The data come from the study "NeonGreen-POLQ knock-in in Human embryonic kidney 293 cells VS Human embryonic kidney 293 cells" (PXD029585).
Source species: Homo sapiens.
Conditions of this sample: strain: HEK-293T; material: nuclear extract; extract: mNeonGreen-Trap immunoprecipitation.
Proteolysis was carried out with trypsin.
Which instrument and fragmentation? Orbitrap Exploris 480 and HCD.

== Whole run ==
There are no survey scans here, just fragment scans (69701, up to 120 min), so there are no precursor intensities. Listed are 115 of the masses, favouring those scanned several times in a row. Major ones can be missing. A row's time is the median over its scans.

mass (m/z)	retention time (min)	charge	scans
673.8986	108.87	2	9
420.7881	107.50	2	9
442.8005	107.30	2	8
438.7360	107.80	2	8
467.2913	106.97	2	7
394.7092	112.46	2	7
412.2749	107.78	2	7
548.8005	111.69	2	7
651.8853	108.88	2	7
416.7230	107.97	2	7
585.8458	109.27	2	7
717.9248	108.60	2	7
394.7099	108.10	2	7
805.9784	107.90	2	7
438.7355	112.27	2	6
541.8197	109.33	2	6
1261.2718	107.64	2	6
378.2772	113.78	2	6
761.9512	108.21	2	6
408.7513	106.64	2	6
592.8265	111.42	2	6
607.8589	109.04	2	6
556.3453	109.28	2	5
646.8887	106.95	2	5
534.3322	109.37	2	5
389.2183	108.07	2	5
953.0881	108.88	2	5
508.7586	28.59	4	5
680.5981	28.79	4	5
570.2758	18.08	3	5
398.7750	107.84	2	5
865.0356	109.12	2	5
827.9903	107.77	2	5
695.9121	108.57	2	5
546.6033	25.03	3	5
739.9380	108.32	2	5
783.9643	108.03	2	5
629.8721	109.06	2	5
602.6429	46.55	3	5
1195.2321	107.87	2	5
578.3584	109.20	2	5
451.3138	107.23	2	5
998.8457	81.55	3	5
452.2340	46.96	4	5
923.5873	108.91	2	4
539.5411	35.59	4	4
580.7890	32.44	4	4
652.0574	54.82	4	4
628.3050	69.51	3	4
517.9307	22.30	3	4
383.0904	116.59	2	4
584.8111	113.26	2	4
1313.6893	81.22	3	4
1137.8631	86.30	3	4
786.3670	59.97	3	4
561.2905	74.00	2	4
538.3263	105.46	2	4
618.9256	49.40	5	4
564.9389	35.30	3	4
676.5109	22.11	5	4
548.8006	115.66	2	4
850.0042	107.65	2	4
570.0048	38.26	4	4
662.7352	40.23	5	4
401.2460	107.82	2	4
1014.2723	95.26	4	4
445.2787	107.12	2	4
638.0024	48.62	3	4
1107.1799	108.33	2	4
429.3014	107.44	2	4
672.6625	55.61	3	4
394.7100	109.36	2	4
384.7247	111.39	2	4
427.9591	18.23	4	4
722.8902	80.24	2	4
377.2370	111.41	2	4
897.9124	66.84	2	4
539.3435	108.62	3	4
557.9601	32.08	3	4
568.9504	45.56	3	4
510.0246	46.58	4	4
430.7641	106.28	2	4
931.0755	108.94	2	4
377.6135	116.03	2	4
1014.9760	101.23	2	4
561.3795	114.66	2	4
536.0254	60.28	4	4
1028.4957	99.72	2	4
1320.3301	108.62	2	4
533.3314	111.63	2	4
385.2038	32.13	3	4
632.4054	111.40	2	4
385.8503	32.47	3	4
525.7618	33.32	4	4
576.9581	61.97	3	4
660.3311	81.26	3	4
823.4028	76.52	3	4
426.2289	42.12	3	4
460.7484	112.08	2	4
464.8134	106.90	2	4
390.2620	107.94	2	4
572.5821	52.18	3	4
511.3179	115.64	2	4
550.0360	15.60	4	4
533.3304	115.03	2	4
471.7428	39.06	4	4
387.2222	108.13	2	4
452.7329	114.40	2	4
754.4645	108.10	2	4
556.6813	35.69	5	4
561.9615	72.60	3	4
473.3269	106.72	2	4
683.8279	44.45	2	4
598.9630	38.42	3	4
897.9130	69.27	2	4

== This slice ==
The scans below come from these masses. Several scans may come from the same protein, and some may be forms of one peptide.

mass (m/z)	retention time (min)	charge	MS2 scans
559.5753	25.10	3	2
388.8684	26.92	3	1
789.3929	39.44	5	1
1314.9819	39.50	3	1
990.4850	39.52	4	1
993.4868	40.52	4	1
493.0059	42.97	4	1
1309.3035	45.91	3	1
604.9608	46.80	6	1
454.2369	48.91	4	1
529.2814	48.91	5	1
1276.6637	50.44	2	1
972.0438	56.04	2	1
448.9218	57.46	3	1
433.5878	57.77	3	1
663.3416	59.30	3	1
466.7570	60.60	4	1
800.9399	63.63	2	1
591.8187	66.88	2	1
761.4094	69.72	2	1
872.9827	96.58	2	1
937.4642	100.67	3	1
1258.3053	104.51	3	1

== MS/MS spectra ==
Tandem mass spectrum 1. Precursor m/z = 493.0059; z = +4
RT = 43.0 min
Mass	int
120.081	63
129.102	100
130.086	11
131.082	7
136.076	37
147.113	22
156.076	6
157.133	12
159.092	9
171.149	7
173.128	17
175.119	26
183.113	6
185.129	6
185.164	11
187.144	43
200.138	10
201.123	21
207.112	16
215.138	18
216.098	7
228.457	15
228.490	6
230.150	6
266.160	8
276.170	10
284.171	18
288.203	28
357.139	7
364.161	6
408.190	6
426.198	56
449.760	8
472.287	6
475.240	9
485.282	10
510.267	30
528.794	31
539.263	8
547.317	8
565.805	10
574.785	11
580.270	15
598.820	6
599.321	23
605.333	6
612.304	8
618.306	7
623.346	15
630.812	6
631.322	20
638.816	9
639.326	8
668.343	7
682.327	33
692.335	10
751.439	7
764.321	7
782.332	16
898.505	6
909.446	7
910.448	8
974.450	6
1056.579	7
Candidate: EAKDPGSDISAFKLPEHK [very high, 99%]
Peak identities: 120.081 = imm(F) | 129.102 = y1-H2O | 130.086 = y1-NH3 | 147.113 = y1 | 207.112 = y3++ | 266.160 = y2-H2O | 284.171 = y2 | 357.139 = DPGS internal | 364.161 = PEH internal | 426.198 = b4-H2O | 449.760 = y7++ | 485.282 = y8++ | 510.267 = y4 | 528.794 = y9++ | 580.270 = b6-H2O | 605.333 = y5-H2O | 623.346 = y5 | 751.439 = y6 | 782.332 = b8-H2O | 898.505 = y7 | 1056.579 = y9

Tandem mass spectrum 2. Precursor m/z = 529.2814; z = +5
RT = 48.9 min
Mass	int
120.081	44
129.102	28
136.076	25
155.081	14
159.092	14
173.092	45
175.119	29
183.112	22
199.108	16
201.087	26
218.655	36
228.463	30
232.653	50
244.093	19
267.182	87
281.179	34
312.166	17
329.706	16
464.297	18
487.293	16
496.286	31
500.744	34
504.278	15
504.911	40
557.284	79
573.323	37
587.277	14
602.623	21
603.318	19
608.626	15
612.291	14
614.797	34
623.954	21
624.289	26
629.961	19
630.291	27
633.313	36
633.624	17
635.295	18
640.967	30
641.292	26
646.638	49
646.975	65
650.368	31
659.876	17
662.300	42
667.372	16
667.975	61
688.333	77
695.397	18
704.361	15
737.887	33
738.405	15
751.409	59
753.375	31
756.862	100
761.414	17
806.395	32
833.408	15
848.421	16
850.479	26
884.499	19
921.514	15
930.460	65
Candidate: ASQHQVLFLLSDVAHAKNPTHSNK [low, 60%]; or something unlisted [low, 40%]
Peak identities: 120.081 = imm(F) | 129.102 = y1-H2O | 504.278 = b9-NH3++ | 633.313 = b6-H2O | 753.375 = y14++
Likely also present: LPRPPPPEMPESLK/3 at m/z 529.96, with 464.297 = b4 | 573.323 = y5 | 704.361 = y6 | 833.408 = y7 | 884.499 = b8 | 930.460 = y8

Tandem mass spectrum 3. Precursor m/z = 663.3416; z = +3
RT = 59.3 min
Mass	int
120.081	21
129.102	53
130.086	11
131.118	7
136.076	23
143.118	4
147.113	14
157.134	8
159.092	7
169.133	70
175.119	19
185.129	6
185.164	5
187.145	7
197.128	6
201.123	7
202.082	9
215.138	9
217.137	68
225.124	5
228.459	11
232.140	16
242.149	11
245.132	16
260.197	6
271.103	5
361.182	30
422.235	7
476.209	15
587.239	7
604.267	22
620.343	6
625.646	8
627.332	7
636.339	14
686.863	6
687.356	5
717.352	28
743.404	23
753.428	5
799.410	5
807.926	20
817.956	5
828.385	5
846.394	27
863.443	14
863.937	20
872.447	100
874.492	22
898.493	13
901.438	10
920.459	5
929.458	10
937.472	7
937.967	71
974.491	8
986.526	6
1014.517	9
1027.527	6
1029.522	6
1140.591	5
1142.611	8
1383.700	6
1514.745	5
Candidate: LMEEIRELKELQDEGR [very high, 99%]
Peak identities: 175.119 = y1 | 217.137 = a2 | 232.140 = y2 | 242.149 = LQ internal | 245.132 = b2 | 361.182 = y3 | 476.209 = y4 | 587.239 = y5-NH3 | 604.267 = y5 | 625.646 = y15+++ | 627.332 = b10-H2O++ | 636.339 = b10++ | 686.863 = y11++ | 717.352 = y6 | 743.404 = y12++ | 799.410 = y13-NH3++ | 807.926 = y13++ | 828.385 = y7-H2O | 846.394 = y7 | 863.443 = y14-H2O++ | 863.937 = y14-NH3++ | 872.447 = y14++ | 901.438 = b7 | 929.458 = y15-NH3++ | 937.967 = y15++ | 974.491 = y8

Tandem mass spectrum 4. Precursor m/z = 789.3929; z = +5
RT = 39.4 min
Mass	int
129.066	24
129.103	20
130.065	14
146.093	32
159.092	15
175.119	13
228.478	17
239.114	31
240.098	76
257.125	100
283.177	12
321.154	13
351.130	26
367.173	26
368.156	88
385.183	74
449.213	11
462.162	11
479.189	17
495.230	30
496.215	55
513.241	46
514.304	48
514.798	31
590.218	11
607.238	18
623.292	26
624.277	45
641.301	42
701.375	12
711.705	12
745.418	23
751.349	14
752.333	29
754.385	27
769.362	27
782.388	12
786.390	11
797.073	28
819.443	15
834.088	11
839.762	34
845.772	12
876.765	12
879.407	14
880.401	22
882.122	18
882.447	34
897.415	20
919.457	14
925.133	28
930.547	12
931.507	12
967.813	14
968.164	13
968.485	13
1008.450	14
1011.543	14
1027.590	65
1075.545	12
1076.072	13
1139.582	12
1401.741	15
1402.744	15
Candidate: QQQQQQQQQQQQQQQQQQHVTSWPGKQVETLR [high, 90%]
Peak identities: 159.092 = imm(W) | 175.119 = y1 | 239.114 = b2-H2O | 240.098 = b2-NH3 | 257.125 = b2 | 283.177 = PGK internal | 367.173 = b3-H2O | 368.156 = b3-NH3 | 385.183 = b3 | 495.230 = b4-H2O | 496.215 = b4-NH3 | 513.241 = b4 | 514.304 = y9++ | 623.292 = b5-H2O | 624.277 = b5-NH3 | 641.301 = b5 | 701.375 = y12++ | 745.418 = y6 | 751.349 = b6-H2O | 752.333 = b6-NH3 | 769.362 = b6 | 819.443 = y14++ | 879.407 = b7-H2O | 880.401 = b7-NH3 | 897.415 = b7 | 930.547 = y8 | 1008.450 = b8-NH3 | 1011.543 = y17++ | 1027.590 = y9 | 1075.545 = y18++ | 1139.582 = y19++ | 1401.741 = y12 | 1402.744 = y12 iso1

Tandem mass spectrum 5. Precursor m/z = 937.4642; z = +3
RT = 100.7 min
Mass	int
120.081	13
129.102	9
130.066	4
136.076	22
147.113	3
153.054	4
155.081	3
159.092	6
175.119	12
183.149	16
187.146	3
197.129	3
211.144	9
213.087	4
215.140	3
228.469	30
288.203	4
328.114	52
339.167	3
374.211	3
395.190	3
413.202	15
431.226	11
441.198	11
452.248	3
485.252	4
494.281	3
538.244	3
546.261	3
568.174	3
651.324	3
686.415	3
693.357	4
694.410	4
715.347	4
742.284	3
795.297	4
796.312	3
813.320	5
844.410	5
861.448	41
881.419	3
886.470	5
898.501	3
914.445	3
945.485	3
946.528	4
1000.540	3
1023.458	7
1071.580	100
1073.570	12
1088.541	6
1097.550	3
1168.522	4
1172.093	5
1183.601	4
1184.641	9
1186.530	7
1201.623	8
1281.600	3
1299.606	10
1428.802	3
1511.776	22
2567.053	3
Candidate: EGS[+79.9663]PYKAPIYIPDDIPIPAEFELR [high, 85%]; or something unlisted [very low, 15%]
Peak identities: 120.081 = imm(F) | 136.076 = imm(Y) | 175.119 = y1 | 183.149 = PI-CO internal | 211.144 = PI internal | 213.087 = PD internal | 288.203 = y2 | 328.114 = PDD internal | 431.226 = y7++ | 441.198 = IPDD internal | 693.357 = y5 | 715.347 = b7-H3PO4 | 742.284 = b6 | 813.320 = b7 | 861.448 = y7 | 1023.458 = b9 | 1071.580 = y9 | 1088.541 = b10-H3PO4 | 1168.522 = b10-H2O | 1186.530 = b10 | 1201.623 = b11-H3PO4 | 1281.600 = b11-H2O | 1299.606 = b11 | 1511.776 = y13

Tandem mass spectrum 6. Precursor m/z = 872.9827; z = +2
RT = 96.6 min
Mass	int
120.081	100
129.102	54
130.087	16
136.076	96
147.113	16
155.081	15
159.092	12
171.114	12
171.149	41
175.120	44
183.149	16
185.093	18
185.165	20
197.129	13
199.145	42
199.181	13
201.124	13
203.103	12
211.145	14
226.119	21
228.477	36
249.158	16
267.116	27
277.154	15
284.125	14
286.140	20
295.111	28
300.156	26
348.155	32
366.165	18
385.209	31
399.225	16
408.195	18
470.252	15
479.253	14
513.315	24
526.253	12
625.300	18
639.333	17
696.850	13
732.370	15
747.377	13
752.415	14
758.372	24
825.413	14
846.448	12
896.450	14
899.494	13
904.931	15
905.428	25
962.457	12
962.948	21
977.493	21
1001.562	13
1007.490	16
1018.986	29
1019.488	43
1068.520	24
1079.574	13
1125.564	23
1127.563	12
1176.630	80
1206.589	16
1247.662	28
Candidate: VVADIAPGEELLLFMK [high, 90%]
Peak identities: 120.081 = imm(F) | 129.102 = y1-H2O | 130.087 = y1-NH3 | 147.113 = y1 | 171.149 = a2 | 199.145 = b2 | 226.119 = APG internal | 284.125 = PGE internal | 286.140 = VAD internal | 300.156 = ADI internal | 385.209 = b4 | 399.225 = VADI internal | 408.195 = y3-NH3 | 526.253 = PGEEL internal | 639.333 = PGEELL internal | 1079.574 = y9 | 1176.630 = y10 | 1247.662 = y11
Likely also present: TTYLVLDEADRMLDMGFEPQIR/3 at m/z 871.76, with 175.120 = y1 | 203.103 = b2 | 366.165 = b3 | 479.253 = b4 | 513.315 = y4 | 846.448 = y7 | 977.493 = y8

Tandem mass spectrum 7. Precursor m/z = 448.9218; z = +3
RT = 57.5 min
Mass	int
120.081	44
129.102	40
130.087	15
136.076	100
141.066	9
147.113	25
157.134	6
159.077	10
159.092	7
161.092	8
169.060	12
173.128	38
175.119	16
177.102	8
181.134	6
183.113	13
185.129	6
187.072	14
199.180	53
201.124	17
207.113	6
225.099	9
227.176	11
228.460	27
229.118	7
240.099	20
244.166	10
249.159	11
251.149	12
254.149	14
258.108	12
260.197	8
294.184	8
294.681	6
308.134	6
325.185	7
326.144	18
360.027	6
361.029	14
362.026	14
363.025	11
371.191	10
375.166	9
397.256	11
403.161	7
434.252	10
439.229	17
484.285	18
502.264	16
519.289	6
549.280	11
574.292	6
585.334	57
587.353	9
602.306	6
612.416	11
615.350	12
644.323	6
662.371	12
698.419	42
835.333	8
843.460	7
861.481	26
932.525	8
Candidate: LLS[+27.9949]AAYITSHLK [high, 85%]; or something unlisted [very low, 15%]
Peak identities: 129.102 = y1-H2O | 130.087 = y1-NH3 | 136.076 = imm(Y) | 147.113 = y1 | 199.180 = a2 | 227.176 = b2 | 240.099 = S[+27.9949]AA-H2O internal | 258.108 = S[+27.9949]AA internal | 260.197 = y2 | 308.134 = TSH-H2O internal | 326.144 = TSH internal | 371.191 = LS[+27.9949]AA internal | 397.256 = y3 | 439.229 = ITSH internal | 484.285 = b5 | 585.334 = y5 | 698.419 = y6 | 843.460 = b8-H2O | 861.481 = b8 | 932.525 = y8

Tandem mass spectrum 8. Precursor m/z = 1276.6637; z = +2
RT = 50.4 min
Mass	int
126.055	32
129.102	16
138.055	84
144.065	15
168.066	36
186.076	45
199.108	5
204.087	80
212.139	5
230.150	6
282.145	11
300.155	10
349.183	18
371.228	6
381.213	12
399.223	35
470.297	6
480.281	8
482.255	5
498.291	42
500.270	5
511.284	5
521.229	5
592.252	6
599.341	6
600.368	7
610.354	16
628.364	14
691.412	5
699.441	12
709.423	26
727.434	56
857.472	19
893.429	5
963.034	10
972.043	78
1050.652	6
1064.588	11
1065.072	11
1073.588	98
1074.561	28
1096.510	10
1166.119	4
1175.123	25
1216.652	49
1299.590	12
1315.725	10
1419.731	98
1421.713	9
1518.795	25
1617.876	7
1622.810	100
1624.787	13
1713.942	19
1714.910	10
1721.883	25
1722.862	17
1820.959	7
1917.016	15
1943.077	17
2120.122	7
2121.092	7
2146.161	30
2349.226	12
Candidate: unidentified

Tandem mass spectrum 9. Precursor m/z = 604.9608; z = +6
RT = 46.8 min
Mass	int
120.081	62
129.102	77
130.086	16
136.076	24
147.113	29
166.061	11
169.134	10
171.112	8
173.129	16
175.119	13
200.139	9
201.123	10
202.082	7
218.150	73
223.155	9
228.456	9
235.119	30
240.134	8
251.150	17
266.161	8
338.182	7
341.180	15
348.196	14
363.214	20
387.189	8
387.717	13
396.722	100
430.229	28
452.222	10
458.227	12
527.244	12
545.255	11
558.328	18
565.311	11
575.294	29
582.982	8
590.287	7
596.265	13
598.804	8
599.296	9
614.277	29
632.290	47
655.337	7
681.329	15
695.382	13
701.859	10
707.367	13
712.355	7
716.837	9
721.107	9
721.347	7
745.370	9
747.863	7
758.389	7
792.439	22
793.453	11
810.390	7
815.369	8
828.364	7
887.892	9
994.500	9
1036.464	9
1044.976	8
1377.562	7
Candidate: KEEASSLNSLHLFSSSSNSHNNFISDPHKPDAK [high, 90%]
Peak identities: 120.081 = imm(F) | 129.102 = y1-H2O | 130.086 = y1-NH3 | 147.113 = y1 | 200.139 = y2-H2O | 201.123 = y2-NH3 | 202.082 = NS internal | 218.150 = y2 | 223.155 = LH-CO internal | 235.119 = PH internal | 240.134 = b2-H2O | 251.150 = LH internal | 266.161 = HK internal | 338.182 = SLH internal | 341.180 = KPD internal | 348.196 = y6++ | 363.214 = PHK internal | 387.189 = b3 | 387.717 = y7-H2O++ | 396.722 = y7++ | 430.229 = y4 | 452.222 = NSLH internal | 458.227 = b4 | 527.244 = b5-H2O | 545.255 = b5 | 558.328 = y5 | 575.294 = PHKPD internal | 590.287 = b11-NH3++ | 598.804 = b11++ | 614.277 = b6-H2O | 632.290 = b6 | 655.337 = b12++ | 695.382 = y6 | 745.370 = b7 | 792.439 = y7 | 810.390 = y14++ | 994.500 = y9

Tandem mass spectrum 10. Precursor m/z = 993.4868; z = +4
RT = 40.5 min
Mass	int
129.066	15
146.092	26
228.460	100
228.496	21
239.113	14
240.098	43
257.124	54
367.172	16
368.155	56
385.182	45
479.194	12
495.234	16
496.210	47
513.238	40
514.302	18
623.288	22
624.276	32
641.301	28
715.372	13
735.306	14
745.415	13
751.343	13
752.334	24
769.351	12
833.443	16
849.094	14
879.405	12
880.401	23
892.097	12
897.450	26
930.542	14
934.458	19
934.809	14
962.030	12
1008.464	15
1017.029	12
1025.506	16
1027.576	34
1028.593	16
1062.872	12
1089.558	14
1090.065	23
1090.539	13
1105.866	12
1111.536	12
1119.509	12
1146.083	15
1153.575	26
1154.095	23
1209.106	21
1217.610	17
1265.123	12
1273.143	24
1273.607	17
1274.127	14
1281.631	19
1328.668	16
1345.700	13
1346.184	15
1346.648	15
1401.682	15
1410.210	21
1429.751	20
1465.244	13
Against scan 4, this peptide measures about 27.99 Da heavier. Recurring here: that scan's b3, b4, b5, b6, y6, y8, y9 and y9++. Shifted by that mass, divided by the ion's charge: that scan's y12 to 1429.751, y12++ to 715.372, y14++ to 833.443, y18++ to 1089.558, y19++ to 1153.575.
Candidate: QQQQQQQQQQQQQQQQQQHVTS[+27.9949]WPGKQVETLR [low, 60%]; or QQQQQQQQQQQQQQQQQQHVT[+27.9949]SWPGKQVETLR [very low, 25%]
Peak identities for the leading candidate: 239.113 = b2-H2O | 240.098 = b2-NH3 | 257.124 = b2 | 367.172 = b3-H2O | 368.155 = b3-NH3 | 385.182 = b3 | 495.234 = b4-H2O | 496.210 = b4-NH3 | 513.238 = b4 | 514.302 = y9++ | 623.288 = b5-H2O | 624.276 = b5-NH3 | 641.301 = b5 | 715.372 = y12++ | 745.415 = y6 | 751.343 = b6-H2O | 752.334 = b6-NH3 | 769.351 = b6 | 833.443 = y14++ | 879.405 = b7-H2O | 880.401 = b7-NH3 | 897.450 = y22+++ | 930.542 = y8 | 1008.464 = b8-NH3 | 1017.029 = y17-NH3++ | 1025.506 = y25+++ | 1027.576 = y9 | 1089.558 = y18++ | 1090.065 = y18++ iso1 | 1153.575 = y19++ | 1209.106 = y20-NH3++ | 1217.610 = y20++ | 1273.143 = y21-NH3++ | 1281.631 = y21++ | 1429.751 = y12 | 1465.244 = y24-NH3++

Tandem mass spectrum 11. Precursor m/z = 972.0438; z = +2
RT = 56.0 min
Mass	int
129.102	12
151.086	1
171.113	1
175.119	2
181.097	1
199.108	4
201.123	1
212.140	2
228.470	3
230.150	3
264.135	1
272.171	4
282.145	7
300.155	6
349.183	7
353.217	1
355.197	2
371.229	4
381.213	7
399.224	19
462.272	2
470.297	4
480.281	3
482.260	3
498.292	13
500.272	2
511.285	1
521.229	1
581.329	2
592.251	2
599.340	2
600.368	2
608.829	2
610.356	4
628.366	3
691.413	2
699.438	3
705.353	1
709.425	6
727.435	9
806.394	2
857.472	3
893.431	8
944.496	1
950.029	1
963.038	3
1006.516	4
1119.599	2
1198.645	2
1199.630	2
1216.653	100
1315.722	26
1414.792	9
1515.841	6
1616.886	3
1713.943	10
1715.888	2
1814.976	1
Candidate: KTPTTVVPLISTIAGDSSR [very high, 99%]
Peak identities: 171.113 = TP-CO internal | 175.119 = y1 | 181.097 = TP-H2O internal | 199.108 = TP internal | 201.123 = TV internal | 212.140 = b2-H2O | 230.150 = b2 | 282.145 = TPT-H2O internal | 300.155 = TPT internal | 349.183 = y3 | 399.224 = PTTV internal | 498.292 = PTTVV internal | 511.285 = b5-H2O | 521.229 = y5 | 600.368 = a6 | 608.829 = y12++ | 610.356 = b6-H2O | 628.366 = b6 | 699.438 = a7 | 705.353 = y7 | 709.425 = b7-H2O | 727.435 = b7 | 806.394 = y8 | 857.472 = y17++ | 893.431 = y9 | 963.038 = precursor-H2O++ | 1006.516 = y10 | 1119.599 = y11 | 1198.645 = y12-H2O | 1199.630 = y12-NH3 | 1216.653 = y12 | 1315.722 = y13 | 1414.792 = y14 | 1515.841 = y15 | 1616.886 = y16 | 1713.943 = y17 | 1814.976 = y18

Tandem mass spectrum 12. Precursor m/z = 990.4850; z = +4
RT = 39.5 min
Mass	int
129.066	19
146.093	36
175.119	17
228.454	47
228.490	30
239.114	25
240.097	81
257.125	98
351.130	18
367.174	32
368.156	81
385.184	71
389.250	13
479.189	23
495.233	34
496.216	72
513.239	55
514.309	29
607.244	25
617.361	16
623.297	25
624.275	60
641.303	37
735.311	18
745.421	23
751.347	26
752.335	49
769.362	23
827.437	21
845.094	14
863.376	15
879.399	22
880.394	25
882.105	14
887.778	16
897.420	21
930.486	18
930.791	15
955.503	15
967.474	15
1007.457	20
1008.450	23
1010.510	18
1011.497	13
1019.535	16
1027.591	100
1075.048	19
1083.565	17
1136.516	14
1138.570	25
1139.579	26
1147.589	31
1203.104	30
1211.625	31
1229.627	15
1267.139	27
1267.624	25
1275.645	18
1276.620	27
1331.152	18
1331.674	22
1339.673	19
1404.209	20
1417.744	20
Compared with scan 4, the neutral mass is about 15.98 Da heavier. Shared peaks include scan 4's b3, b4, b5, b6, b7, y1, y6 and y9. Moved by the same mass, divided by the ion's charge: scan 4's y12 to 1417.744, y14++ to 827.437, y17++ to 1019.535, y19++ to 1147.589.
Candidate: QQQQQQQQQQQQQQQQQQHVTSW[+15.9949]PGKQVETLR [moderate, 70%]; or something unlisted [very low, 30%]
Peak identities: 175.119 = y1 | 239.114 = b2-H2O | 240.097 = b2-NH3 | 257.125 = b2 | 367.174 = b3-H2O | 368.156 = b3-NH3 | 385.184 = b3 | 389.250 = y3 | 495.233 = b4-H2O | 496.216 = b4-NH3 | 513.239 = b4 | 617.361 = y5 | 623.297 = b5-H2O | 624.275 = b5-NH3 | 641.303 = b5 | 745.421 = y6 | 751.347 = b6-H2O | 752.335 = b6-NH3 | 769.362 = b6 | 827.437 = y14++ | 879.399 = b7-H2O | 880.394 = b7-NH3 | 897.420 = b7 | 955.503 = y16++ | 1007.457 = b8-H2O | 1008.450 = b8-NH3 | 1010.510 = y17-H2O++ | 1019.535 = y17++ | 1027.591 = y9 | 1075.048 = y18-NH3++ | 1083.565 = y18++ | 1136.516 = b9-NH3 | 1138.570 = y19-H2O++ | 1147.589 = y19++ | 1203.104 = y20-NH3++ | 1211.625 = y20++ | 1267.139 = y21-NH3++ | 1275.645 = y21++ | 1331.152 = y22-NH3++ | 1339.673 = y22++ | 1417.744 = y12

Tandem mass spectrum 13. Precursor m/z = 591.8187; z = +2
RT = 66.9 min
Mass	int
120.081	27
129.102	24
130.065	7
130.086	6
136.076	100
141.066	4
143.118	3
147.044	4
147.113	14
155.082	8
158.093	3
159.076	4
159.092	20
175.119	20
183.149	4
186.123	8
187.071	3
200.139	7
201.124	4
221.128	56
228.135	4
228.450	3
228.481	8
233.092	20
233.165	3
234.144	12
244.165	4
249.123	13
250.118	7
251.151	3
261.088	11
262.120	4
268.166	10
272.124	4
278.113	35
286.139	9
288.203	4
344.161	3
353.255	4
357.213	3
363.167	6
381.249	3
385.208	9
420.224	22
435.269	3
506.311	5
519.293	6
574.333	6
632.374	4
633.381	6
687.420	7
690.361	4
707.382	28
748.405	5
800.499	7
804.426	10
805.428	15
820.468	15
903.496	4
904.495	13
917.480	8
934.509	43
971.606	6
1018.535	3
Candidate: TFNLNSAFIR [very high, 99%]
Peak identities: 120.081 = imm(F) | 158.093 = y1-NH3 | 175.119 = y1 | 221.128 = a2 | 249.123 = b2 | 288.203 = y2 | 363.167 = b3 | 435.269 = y3 | 506.311 = y4 | 690.361 = y6-NH3 | 707.382 = y6 | 820.468 = y7 | 917.480 = y8-NH3 | 934.509 = y8
Likely also present: YNVGDLVWSK/2 at m/z 590.80, with 147.113 = y1 | 234.144 = y2 | 278.113 = b2 | 420.224 = y3 | 519.293 = y4 | 632.374 = y5 | 804.426 = y7 | 903.496 = y8

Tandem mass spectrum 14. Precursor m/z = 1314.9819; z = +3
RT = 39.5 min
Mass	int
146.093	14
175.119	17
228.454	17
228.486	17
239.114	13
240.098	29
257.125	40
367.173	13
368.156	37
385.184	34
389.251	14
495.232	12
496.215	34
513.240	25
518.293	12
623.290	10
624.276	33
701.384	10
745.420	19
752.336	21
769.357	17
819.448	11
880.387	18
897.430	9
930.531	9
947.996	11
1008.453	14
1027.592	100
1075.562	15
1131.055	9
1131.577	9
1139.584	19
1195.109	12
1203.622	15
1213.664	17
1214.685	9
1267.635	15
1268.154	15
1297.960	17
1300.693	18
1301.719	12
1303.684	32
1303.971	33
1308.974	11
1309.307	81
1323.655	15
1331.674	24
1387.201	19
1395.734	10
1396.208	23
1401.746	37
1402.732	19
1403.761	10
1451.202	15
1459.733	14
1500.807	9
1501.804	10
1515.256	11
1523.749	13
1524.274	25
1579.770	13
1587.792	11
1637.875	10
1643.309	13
Same neutral mass as scan 4, in a different charge state and at about the same time. Recurring here: scan 4's y6, y8, y9, y12, y12++, y14++, y18++ and y19++.
Candidate: QQQQQQQQQQQQQQQQQQHVTSWPGKQVETLR [very high, 99%]
Peak identities: 175.119 = y1 | 239.114 = b2-H2O | 240.098 = b2-NH3 | 257.125 = b2 | 367.173 = b3-H2O | 368.156 = b3-NH3 | 385.184 = b3 | 389.251 = y3 | 495.232 = b4-H2O | 496.215 = b4-NH3 | 513.240 = b4 | 518.293 = y4 | 623.290 = b5-H2O | 624.276 = b5-NH3 | 701.384 = y12++ | 745.420 = y6 | 752.336 = b6-NH3 | 769.357 = b6 | 819.448 = y14++ | 880.387 = b7-NH3 | 897.430 = b7 | 930.531 = y8 | 1008.453 = b8-NH3 | 1027.592 = y9 | 1075.562 = y18++ | 1131.055 = y19-NH3++ | 1139.584 = y19++ | 1195.109 = y20-NH3++ | 1203.622 = y20++ | 1213.664 = y10 | 1267.635 = y21++ | 1300.693 = y11 | 1308.974 = precursor-H2O+++ | 1309.307 = precursor-NH3+++ | 1331.674 = y22++ | 1387.201 = y23-NH3++ | 1401.746 = y12 | 1451.202 = y24-NH3++ | 1459.733 = y24++ | 1500.807 = y13 | 1501.804 = y13 iso1 | 1515.256 = y25-NH3++ | 1523.749 = y25++ | 1587.792 = y26++ | 1637.875 = y14 | 1643.309 = y27-NH3++

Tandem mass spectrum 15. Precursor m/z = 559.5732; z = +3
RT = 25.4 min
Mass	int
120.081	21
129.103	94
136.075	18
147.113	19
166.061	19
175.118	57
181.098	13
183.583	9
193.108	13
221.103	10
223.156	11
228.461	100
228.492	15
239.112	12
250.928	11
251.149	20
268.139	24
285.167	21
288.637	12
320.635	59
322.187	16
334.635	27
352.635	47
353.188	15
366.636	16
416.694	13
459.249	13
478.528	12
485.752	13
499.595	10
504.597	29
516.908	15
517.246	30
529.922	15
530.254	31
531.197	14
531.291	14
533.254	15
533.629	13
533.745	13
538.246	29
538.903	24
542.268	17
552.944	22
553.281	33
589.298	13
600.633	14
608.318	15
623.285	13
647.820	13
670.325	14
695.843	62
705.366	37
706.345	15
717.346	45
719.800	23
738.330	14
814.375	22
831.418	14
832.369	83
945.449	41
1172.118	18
Candidate: HM[+15.9949]M[+15.9949]YHLDGNSHFR [very high, 99%]
Peak identities: 120.081 = imm(F) | 136.075 = imm(Y) | 175.118 = y1 | 221.103 = b2-CH4SO | 322.187 = y2 | 366.636 = b5++ | 416.694 = y7++ | 459.249 = y3 | 533.254 = y9-NH3++ | 623.285 = y10++ | 717.346 = y6 | 814.375 = y7-H2O | 832.369 = y7 | 945.449 = y8

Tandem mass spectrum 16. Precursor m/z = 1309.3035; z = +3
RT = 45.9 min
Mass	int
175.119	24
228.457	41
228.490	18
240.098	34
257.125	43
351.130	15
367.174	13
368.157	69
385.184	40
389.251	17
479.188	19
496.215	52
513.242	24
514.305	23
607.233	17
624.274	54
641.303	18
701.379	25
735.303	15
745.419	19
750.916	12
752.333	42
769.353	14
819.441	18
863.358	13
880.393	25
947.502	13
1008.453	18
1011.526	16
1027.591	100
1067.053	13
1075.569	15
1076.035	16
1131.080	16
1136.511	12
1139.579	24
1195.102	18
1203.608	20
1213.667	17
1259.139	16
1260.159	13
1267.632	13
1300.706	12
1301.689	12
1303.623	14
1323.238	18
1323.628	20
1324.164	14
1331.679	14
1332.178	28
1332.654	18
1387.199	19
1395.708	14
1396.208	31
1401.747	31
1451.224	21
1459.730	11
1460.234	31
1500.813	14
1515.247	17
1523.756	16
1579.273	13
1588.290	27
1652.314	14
Relative to scan 14, this peptide measures about 17.04 Da lighter. Shared peaks include scan 14's y14++, y18++, y19++, y20++, y21++, y22++, y24++ and y25++. Moved by the same mass: scan 14's b3 to 368.157, b4 to 496.215, b6 to 752.333, b7 to 880.393.
Candidate: [-17.0265]-QQQQQQQQQQQQQQQQQQHVTSWPGKQVETLR [very high, 99%]
Peak identities: 175.119 = y1 | 240.098 = b2 | 257.125 = QQ internal | 351.130 = b3-NH3 | 368.157 = b3 | 385.184 = QQQ internal | 389.251 = y3 | 479.188 = b4-NH3 | 496.215 = b4 | 513.242 = QQQQ internal | 514.305 = y9++ | 624.274 = b5 | 701.379 = y12++ | 735.303 = b6-NH3 | 745.419 = y6 | 750.916 = y13++ | 752.333 = b6 | 819.441 = y14++ | 863.358 = b7-NH3 | 880.393 = b7 | 947.502 = y16++ | 1008.453 = b8 | 1011.526 = y17++ | 1027.591 = y9 | 1067.053 = y18-NH3++ | 1075.569 = y18++ | 1131.080 = y19-NH3++ | 1136.511 = b9 | 1139.579 = y19++ | 1195.102 = y20-NH3++ | 1203.608 = y20++ | 1213.667 = y10 | 1259.139 = y21-NH3++ | 1267.632 = y21++ | 1300.706 = y11 | 1303.623 = precursor-NH3+++ | 1331.679 = y22++ | 1332.178 = y22++ iso1 | 1387.199 = y23-NH3++ | 1395.708 = y23++ | 1396.208 = y23++ iso1 | 1401.747 = y12 | 1451.224 = y24-NH3++ | 1459.730 = y24++ | 1460.234 = y24++ iso1 | 1500.813 = y13 | 1515.247 = y25-NH3++ | 1523.756 = y25++ | 1579.273 = y26-NH3++

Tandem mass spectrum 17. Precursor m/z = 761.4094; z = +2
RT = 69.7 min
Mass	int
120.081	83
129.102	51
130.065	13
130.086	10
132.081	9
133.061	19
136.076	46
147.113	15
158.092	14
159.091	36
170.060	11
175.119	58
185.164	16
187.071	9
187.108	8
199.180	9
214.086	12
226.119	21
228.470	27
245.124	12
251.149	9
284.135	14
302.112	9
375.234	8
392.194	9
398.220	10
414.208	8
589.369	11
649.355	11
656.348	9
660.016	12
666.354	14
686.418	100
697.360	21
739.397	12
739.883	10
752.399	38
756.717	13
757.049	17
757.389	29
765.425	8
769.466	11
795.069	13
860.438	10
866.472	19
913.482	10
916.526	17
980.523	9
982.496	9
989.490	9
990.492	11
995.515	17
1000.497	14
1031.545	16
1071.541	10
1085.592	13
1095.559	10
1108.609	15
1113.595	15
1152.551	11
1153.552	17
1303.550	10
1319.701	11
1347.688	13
Candidate: [+42.0106]-AGSRLETVGSIFSR [high, 90%]
Peak identities: 120.081 = imm(F) | 158.092 = y1-NH3 | 175.119 = y1 | 245.124 = y2-NH3 | 392.194 = y3-NH3 | 414.208 = b4 | 656.348 = b6 | 666.354 = y6 | 752.399 = precursor-H2O++ | 757.389 = b7 | 765.425 = y7 | 866.472 = y8 | 913.482 = b9 | 982.496 = b10-H2O | 995.515 = y9 | 1000.497 = b10 | 1085.592 = a11 | 1095.559 = b11-H2O | 1108.609 = y10 | 1113.595 = b11 | 1319.701 = a13 | 1347.688 = b13
Likely also present: WDETKGEDNIDFM[+15.9949]PTILSR/3 at m/z 761.69, with 302.112 = b2 | 375.234 = y3 | 589.369 = y5 | 686.418 = y6 | 980.523 = y8 | 1303.550 = b11

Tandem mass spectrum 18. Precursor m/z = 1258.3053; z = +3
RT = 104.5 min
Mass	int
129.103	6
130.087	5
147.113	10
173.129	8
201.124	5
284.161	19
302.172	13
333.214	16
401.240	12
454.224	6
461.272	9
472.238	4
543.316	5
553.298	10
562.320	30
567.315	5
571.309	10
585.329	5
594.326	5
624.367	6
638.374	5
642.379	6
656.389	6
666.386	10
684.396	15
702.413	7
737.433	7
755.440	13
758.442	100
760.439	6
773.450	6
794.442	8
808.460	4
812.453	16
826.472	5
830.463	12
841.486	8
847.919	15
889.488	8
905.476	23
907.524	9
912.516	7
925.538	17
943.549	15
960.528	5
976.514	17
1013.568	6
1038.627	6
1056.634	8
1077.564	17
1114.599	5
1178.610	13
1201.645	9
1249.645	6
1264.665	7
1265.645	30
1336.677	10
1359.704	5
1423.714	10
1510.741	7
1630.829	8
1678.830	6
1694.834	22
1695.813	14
Candidate: TSLVSTIAGILSTVTTSSSGTNPSSSASTTAM[+15.9949]PVTQSVK [very high, 99%]
Peak identities: 129.103 = y1-H2O | 130.087 = y1-NH3 | 147.113 = y1 | 173.129 = SL-CO internal | 201.124 = SL internal | 284.161 = b3-H2O | 302.172 = b3 | 333.214 = y3 | 401.240 = b4 | 461.272 = y4 | 562.320 = y5 | 571.309 = b6-H2O | 684.396 = b7-H2O | 758.442 = y7 | 812.453 = b9-H2O | 830.463 = b9 | 847.919 = y17++ | 905.476 = y8 | 912.516 = y9-CH4SO | 925.538 = b10-H2O | 943.549 = b10 | 976.514 = y9 | 1013.568 = y10-CH4SO | 1038.627 = b11-H2O | 1056.634 = b11 | 1077.564 = y10 | 1178.610 = y11 | 1201.645 = y12-CH4SO | 1265.645 = y12 | 1336.677 = y13 | 1423.714 = y14 | 1510.741 = y15 | 1630.829 = y17-CH4SO | 1694.834 = y17

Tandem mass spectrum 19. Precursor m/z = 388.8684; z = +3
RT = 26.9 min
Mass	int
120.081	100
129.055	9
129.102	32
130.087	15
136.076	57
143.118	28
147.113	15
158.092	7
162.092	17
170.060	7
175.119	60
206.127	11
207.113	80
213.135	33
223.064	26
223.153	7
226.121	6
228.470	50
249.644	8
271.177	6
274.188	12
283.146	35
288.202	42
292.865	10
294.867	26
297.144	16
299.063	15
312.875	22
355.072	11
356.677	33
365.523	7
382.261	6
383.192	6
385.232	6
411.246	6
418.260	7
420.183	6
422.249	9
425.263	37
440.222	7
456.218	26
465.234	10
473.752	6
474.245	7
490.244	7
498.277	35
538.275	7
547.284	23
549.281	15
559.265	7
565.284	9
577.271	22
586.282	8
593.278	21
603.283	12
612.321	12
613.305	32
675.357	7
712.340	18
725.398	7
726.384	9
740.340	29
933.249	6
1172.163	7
Candidate: AFRDSYHLR [very high, 99%]
Peak identities: 120.081 = imm(F) | 136.076 = imm(Y) | 158.092 = y1-NH3 | 175.119 = y1 | 213.135 = y3++ | 271.177 = y2-NH3 | 288.202 = y2 | 383.192 = precursor-NH3+++ | 425.263 = y3 | 465.234 = y7-NH3++ | 473.752 = y7++ | 490.244 = b4 | 538.275 = y8-H2O++ | 547.284 = y8++ | 549.281 = a5 | 559.265 = b5-H2O | 577.271 = b5 | 675.357 = y5 | 712.340 = a6 | 740.340 = b6

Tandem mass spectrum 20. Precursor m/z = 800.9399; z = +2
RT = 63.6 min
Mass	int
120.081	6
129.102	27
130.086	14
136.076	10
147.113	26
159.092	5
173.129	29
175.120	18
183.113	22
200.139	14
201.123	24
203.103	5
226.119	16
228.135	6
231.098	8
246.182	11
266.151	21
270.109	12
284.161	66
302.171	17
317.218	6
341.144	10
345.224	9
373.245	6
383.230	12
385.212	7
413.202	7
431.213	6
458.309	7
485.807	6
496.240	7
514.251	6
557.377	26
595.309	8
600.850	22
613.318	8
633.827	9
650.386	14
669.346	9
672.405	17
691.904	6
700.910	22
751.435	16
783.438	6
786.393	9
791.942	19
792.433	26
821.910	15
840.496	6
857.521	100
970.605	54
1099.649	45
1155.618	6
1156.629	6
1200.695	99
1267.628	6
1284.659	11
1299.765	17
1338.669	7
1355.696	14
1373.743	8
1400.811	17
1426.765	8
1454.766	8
Candidate: QVETLRLWEEAVK [very high, 99%]
Peak identities: 129.102 = y1-H2O | 130.086 = y1-NH3 | 147.113 = y1 | 159.092 = imm(W) | 200.139 = a2 | 228.135 = b2 | 246.182 = y2 | 317.218 = y3 | 633.827 = b10-H2O++ | 669.346 = b11-H2O++ | 792.433 = precursor-NH3++ | 840.496 = b7 | 1155.618 = b9 | 1156.629 = b9 iso1 | 1267.628 = b10-NH3 | 1284.659 = b10 | 1338.669 = b11-NH3 | 1355.696 = b11 | 1373.743 = y11 | 1426.765 = a12 | 1454.766 = b12
Likely also present: VTTVTEIGKDVIGLR/2 at m/z 800.97, with 175.120 = y1 | 201.123 = b2 | 302.171 = b3 | 345.224 = y3 | 458.309 = y4 | 557.377 = y5 | 672.405 = y6 | 857.521 = y8 | 970.605 = y9 | 1099.649 = y10 | 1200.695 = y11 | 1299.765 = y12 | 1400.811 = y13

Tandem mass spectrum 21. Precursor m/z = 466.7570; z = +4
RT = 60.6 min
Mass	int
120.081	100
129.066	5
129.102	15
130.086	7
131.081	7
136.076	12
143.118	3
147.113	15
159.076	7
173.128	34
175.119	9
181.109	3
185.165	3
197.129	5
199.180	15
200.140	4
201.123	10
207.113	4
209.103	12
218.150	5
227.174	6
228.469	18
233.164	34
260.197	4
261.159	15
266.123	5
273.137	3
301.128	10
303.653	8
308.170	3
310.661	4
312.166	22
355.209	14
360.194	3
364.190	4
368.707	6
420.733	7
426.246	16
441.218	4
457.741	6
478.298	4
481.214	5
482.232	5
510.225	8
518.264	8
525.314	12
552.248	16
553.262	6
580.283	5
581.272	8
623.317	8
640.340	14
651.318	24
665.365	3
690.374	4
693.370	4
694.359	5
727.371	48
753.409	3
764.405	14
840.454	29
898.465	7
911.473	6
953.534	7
Candidate: ASQHQVLFLLSDVAHAK [very high, 99%]
Peak identities: 120.081 = imm(F) | 129.102 = y1-H2O | 130.086 = y1-NH3 | 131.081 = a2 | 147.113 = y1 | 159.076 = b2 | 181.109 = AH-CO internal | 199.180 = LL-CO internal | 200.140 = y2-H2O | 201.123 = y2-NH3 | 209.103 = AH internal | 218.150 = y2 | 227.174 = LL internal | 233.164 = LF-CO internal | 261.159 = LF internal | 266.123 = QH internal | 308.170 = VAH internal | 355.209 = y3 | 364.190 = y7++ | 420.733 = y8++ | 426.246 = y4 | 481.214 = SQHQ internal | 525.314 = y5 | 552.248 = b5 | 623.317 = y6-NH3 | 640.340 = y6 | 651.318 = b6 | 727.371 = y7 | 764.405 = b7 | 840.454 = y8 | 911.473 = b8 | 953.534 = y9

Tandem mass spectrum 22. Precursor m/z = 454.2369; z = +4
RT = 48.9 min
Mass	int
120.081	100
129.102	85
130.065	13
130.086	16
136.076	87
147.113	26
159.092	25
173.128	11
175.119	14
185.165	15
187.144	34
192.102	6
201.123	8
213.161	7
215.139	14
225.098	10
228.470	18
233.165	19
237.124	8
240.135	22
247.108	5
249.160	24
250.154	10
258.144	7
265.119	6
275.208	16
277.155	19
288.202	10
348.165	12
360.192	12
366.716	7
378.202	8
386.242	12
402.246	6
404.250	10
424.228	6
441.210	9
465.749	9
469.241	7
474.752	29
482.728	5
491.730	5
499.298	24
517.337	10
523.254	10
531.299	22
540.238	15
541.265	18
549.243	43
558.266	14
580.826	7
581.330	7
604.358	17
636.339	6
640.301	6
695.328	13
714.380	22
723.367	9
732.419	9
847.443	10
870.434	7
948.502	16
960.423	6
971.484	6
Candidate: HSSVFHWTDLSLEKK [very high, 99%]
Peak identities: 120.081 = imm(F) | 129.102 = y1-H2O | 130.086 = y1-NH3 | 147.113 = y1 | 159.092 = imm(W) | 225.098 = b2 | 275.208 = y2 | 348.165 = b6++ | 386.242 = y3-H2O | 404.250 = y3 | 441.210 = b7++ | 482.728 = b8-H2O++ | 491.730 = b8++ | 517.337 = y4 | 540.238 = b9-H2O++ | 549.243 = b9++ | 558.266 = b5 | 640.301 = b11-H2O++ | 695.328 = b6

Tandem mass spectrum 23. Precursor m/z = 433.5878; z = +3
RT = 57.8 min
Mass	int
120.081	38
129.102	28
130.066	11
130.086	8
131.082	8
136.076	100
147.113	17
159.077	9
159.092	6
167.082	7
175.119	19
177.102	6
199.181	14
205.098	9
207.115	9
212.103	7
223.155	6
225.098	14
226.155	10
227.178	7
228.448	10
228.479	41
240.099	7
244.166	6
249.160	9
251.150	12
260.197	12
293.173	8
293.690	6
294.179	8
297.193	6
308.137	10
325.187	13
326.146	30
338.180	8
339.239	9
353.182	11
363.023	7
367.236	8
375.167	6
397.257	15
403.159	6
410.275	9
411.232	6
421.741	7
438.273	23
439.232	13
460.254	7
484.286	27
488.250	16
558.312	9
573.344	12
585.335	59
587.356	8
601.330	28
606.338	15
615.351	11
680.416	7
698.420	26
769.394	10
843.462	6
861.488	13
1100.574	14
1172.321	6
Relative to scan 7, the neutral mass is about 46.00 Da lighter. Shared peaks include scan 7's b2, y1, y2, y3, y5 and y6. Shifted by that mass: that scan's b5 to 438.273.
Candidate: LLS[-18.0106]AAYITSHLK [high, 85%]; or something unlisted [very low, 15%]
Peak identities: 129.102 = y1-H2O | 130.086 = y1-NH3 | 136.076 = imm(Y) | 147.113 = y1 | 199.181 = a2 | 212.103 = S[-18.0106]AA internal | 223.155 = HL-CO internal | 225.098 = SH internal | 227.178 = b2 | 251.150 = HL internal | 260.197 = y2 | 293.173 = y5++ | 308.137 = TSH-H2O internal | 325.187 = LS[-18.0106]AA internal | 326.146 = TSH internal | 339.239 = a4 | 367.236 = b4 | 375.167 = S[-18.0106]AAY internal | 397.257 = y3 | 410.275 = a5 | 438.273 = b5 | 439.232 = ITSH internal | 484.286 = y4 | 573.344 = a6 | 585.335 = y5 | 601.330 = b6 | 680.416 = y6-H2O | 698.420 = y6 | 843.462 = y7-H2O | 861.488 = y7

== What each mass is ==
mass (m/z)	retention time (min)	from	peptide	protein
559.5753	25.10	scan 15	HM[+15.9949]M[+15.9949]YHLDGNSHFR	ZNF644
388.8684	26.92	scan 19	AFRDSYHLR	VEZF1
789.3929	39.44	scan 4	QQQQQQQQQQQQQQQQQQHVTSWPGKQVETLR	VEZF1
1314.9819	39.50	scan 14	QQQQQQQQQQQQQQQQQQHVTSWPGKQVETLR	VEZF1
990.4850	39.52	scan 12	QQQQQQQQQQQQQQQQQQHVTSW[+15.9949]PGKQVETLR (uncertain)	VEZF1, if the peptide is right
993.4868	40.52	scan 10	QQQQQQQQQQQQQQQQQQHVTS[+27.9949]WPGKQVETLR (site uncertain)	VEZF1
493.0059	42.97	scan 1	EAKDPGSDISAFKLPEHK	ERI2
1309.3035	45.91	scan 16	[-17.0265]-QQQQQQQQQQQQQQQQQQHVTSWPGKQVETLR	VEZF1
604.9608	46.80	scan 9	KEEASSLNSLHLFSSSSNSHNNFISDPHKPDAK	ZNF644
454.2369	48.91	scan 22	HSSVFHWTDLSLEKK	ZNF644
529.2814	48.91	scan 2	ASQHQVLFLLSDVAHAKNPTHSNK (uncertain)	ZNF644, if the peptide is right
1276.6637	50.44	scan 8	not assigned	-
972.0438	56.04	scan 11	KTPTTVVPLISTIAGDSSR	VEZF1
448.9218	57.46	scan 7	LLS[+27.9949]AAYITSHLK	VEZF1
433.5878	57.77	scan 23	LLS[-18.0106]AAYITSHLK	VEZF1
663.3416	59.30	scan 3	LMEEIRELKELQDEGR	ZNF644
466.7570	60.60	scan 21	ASQHQVLFLLSDVAHAK	ZNF644
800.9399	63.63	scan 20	QVETLRLWEEAVK	VEZF1
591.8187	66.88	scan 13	TFNLNSAFIR	RBAK
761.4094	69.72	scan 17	[+42.0106]-AGSRLETVGSIFSR	MRPS23
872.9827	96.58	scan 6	VVADIAPGEELLLFMK	MECOM
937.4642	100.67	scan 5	EGS[+79.9663]PYKAPIYIPDDIPIPAEFELR	MECOM
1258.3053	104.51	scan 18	TSLVSTIAGILSTVTTSSSGTNPSSSASTTAM[+15.9949]PVTQSVK	VEZF1

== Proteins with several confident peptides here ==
- Scans 3, 9, 15, 21 and 22: 5 peptides of Zinc finger protein 644 (ZNF644, Q9H582). These scans cover residues 169-185, 428-440, 477-492, 763-795 and 949-963 of its 1327 residues. Scan 2 may belong here too.
- Scans 4, 7, 10, 11, 14, 16, 18, 19, 20 and 23: 6 peptides of Vascular endothelial zinc finger 1 (VEZF1, Q14119). These scans cover residues 82-90, 107-164, 295-306 and 337-375 of its 521 residues. Scan 12 may belong here too.
- Scans 5 and 6: 2 peptides of Histone-lysine N-methyltransferase MECOM (MECOM, Q03112). These scans cover residues 60-83 and 175-190 of its 1230 residues.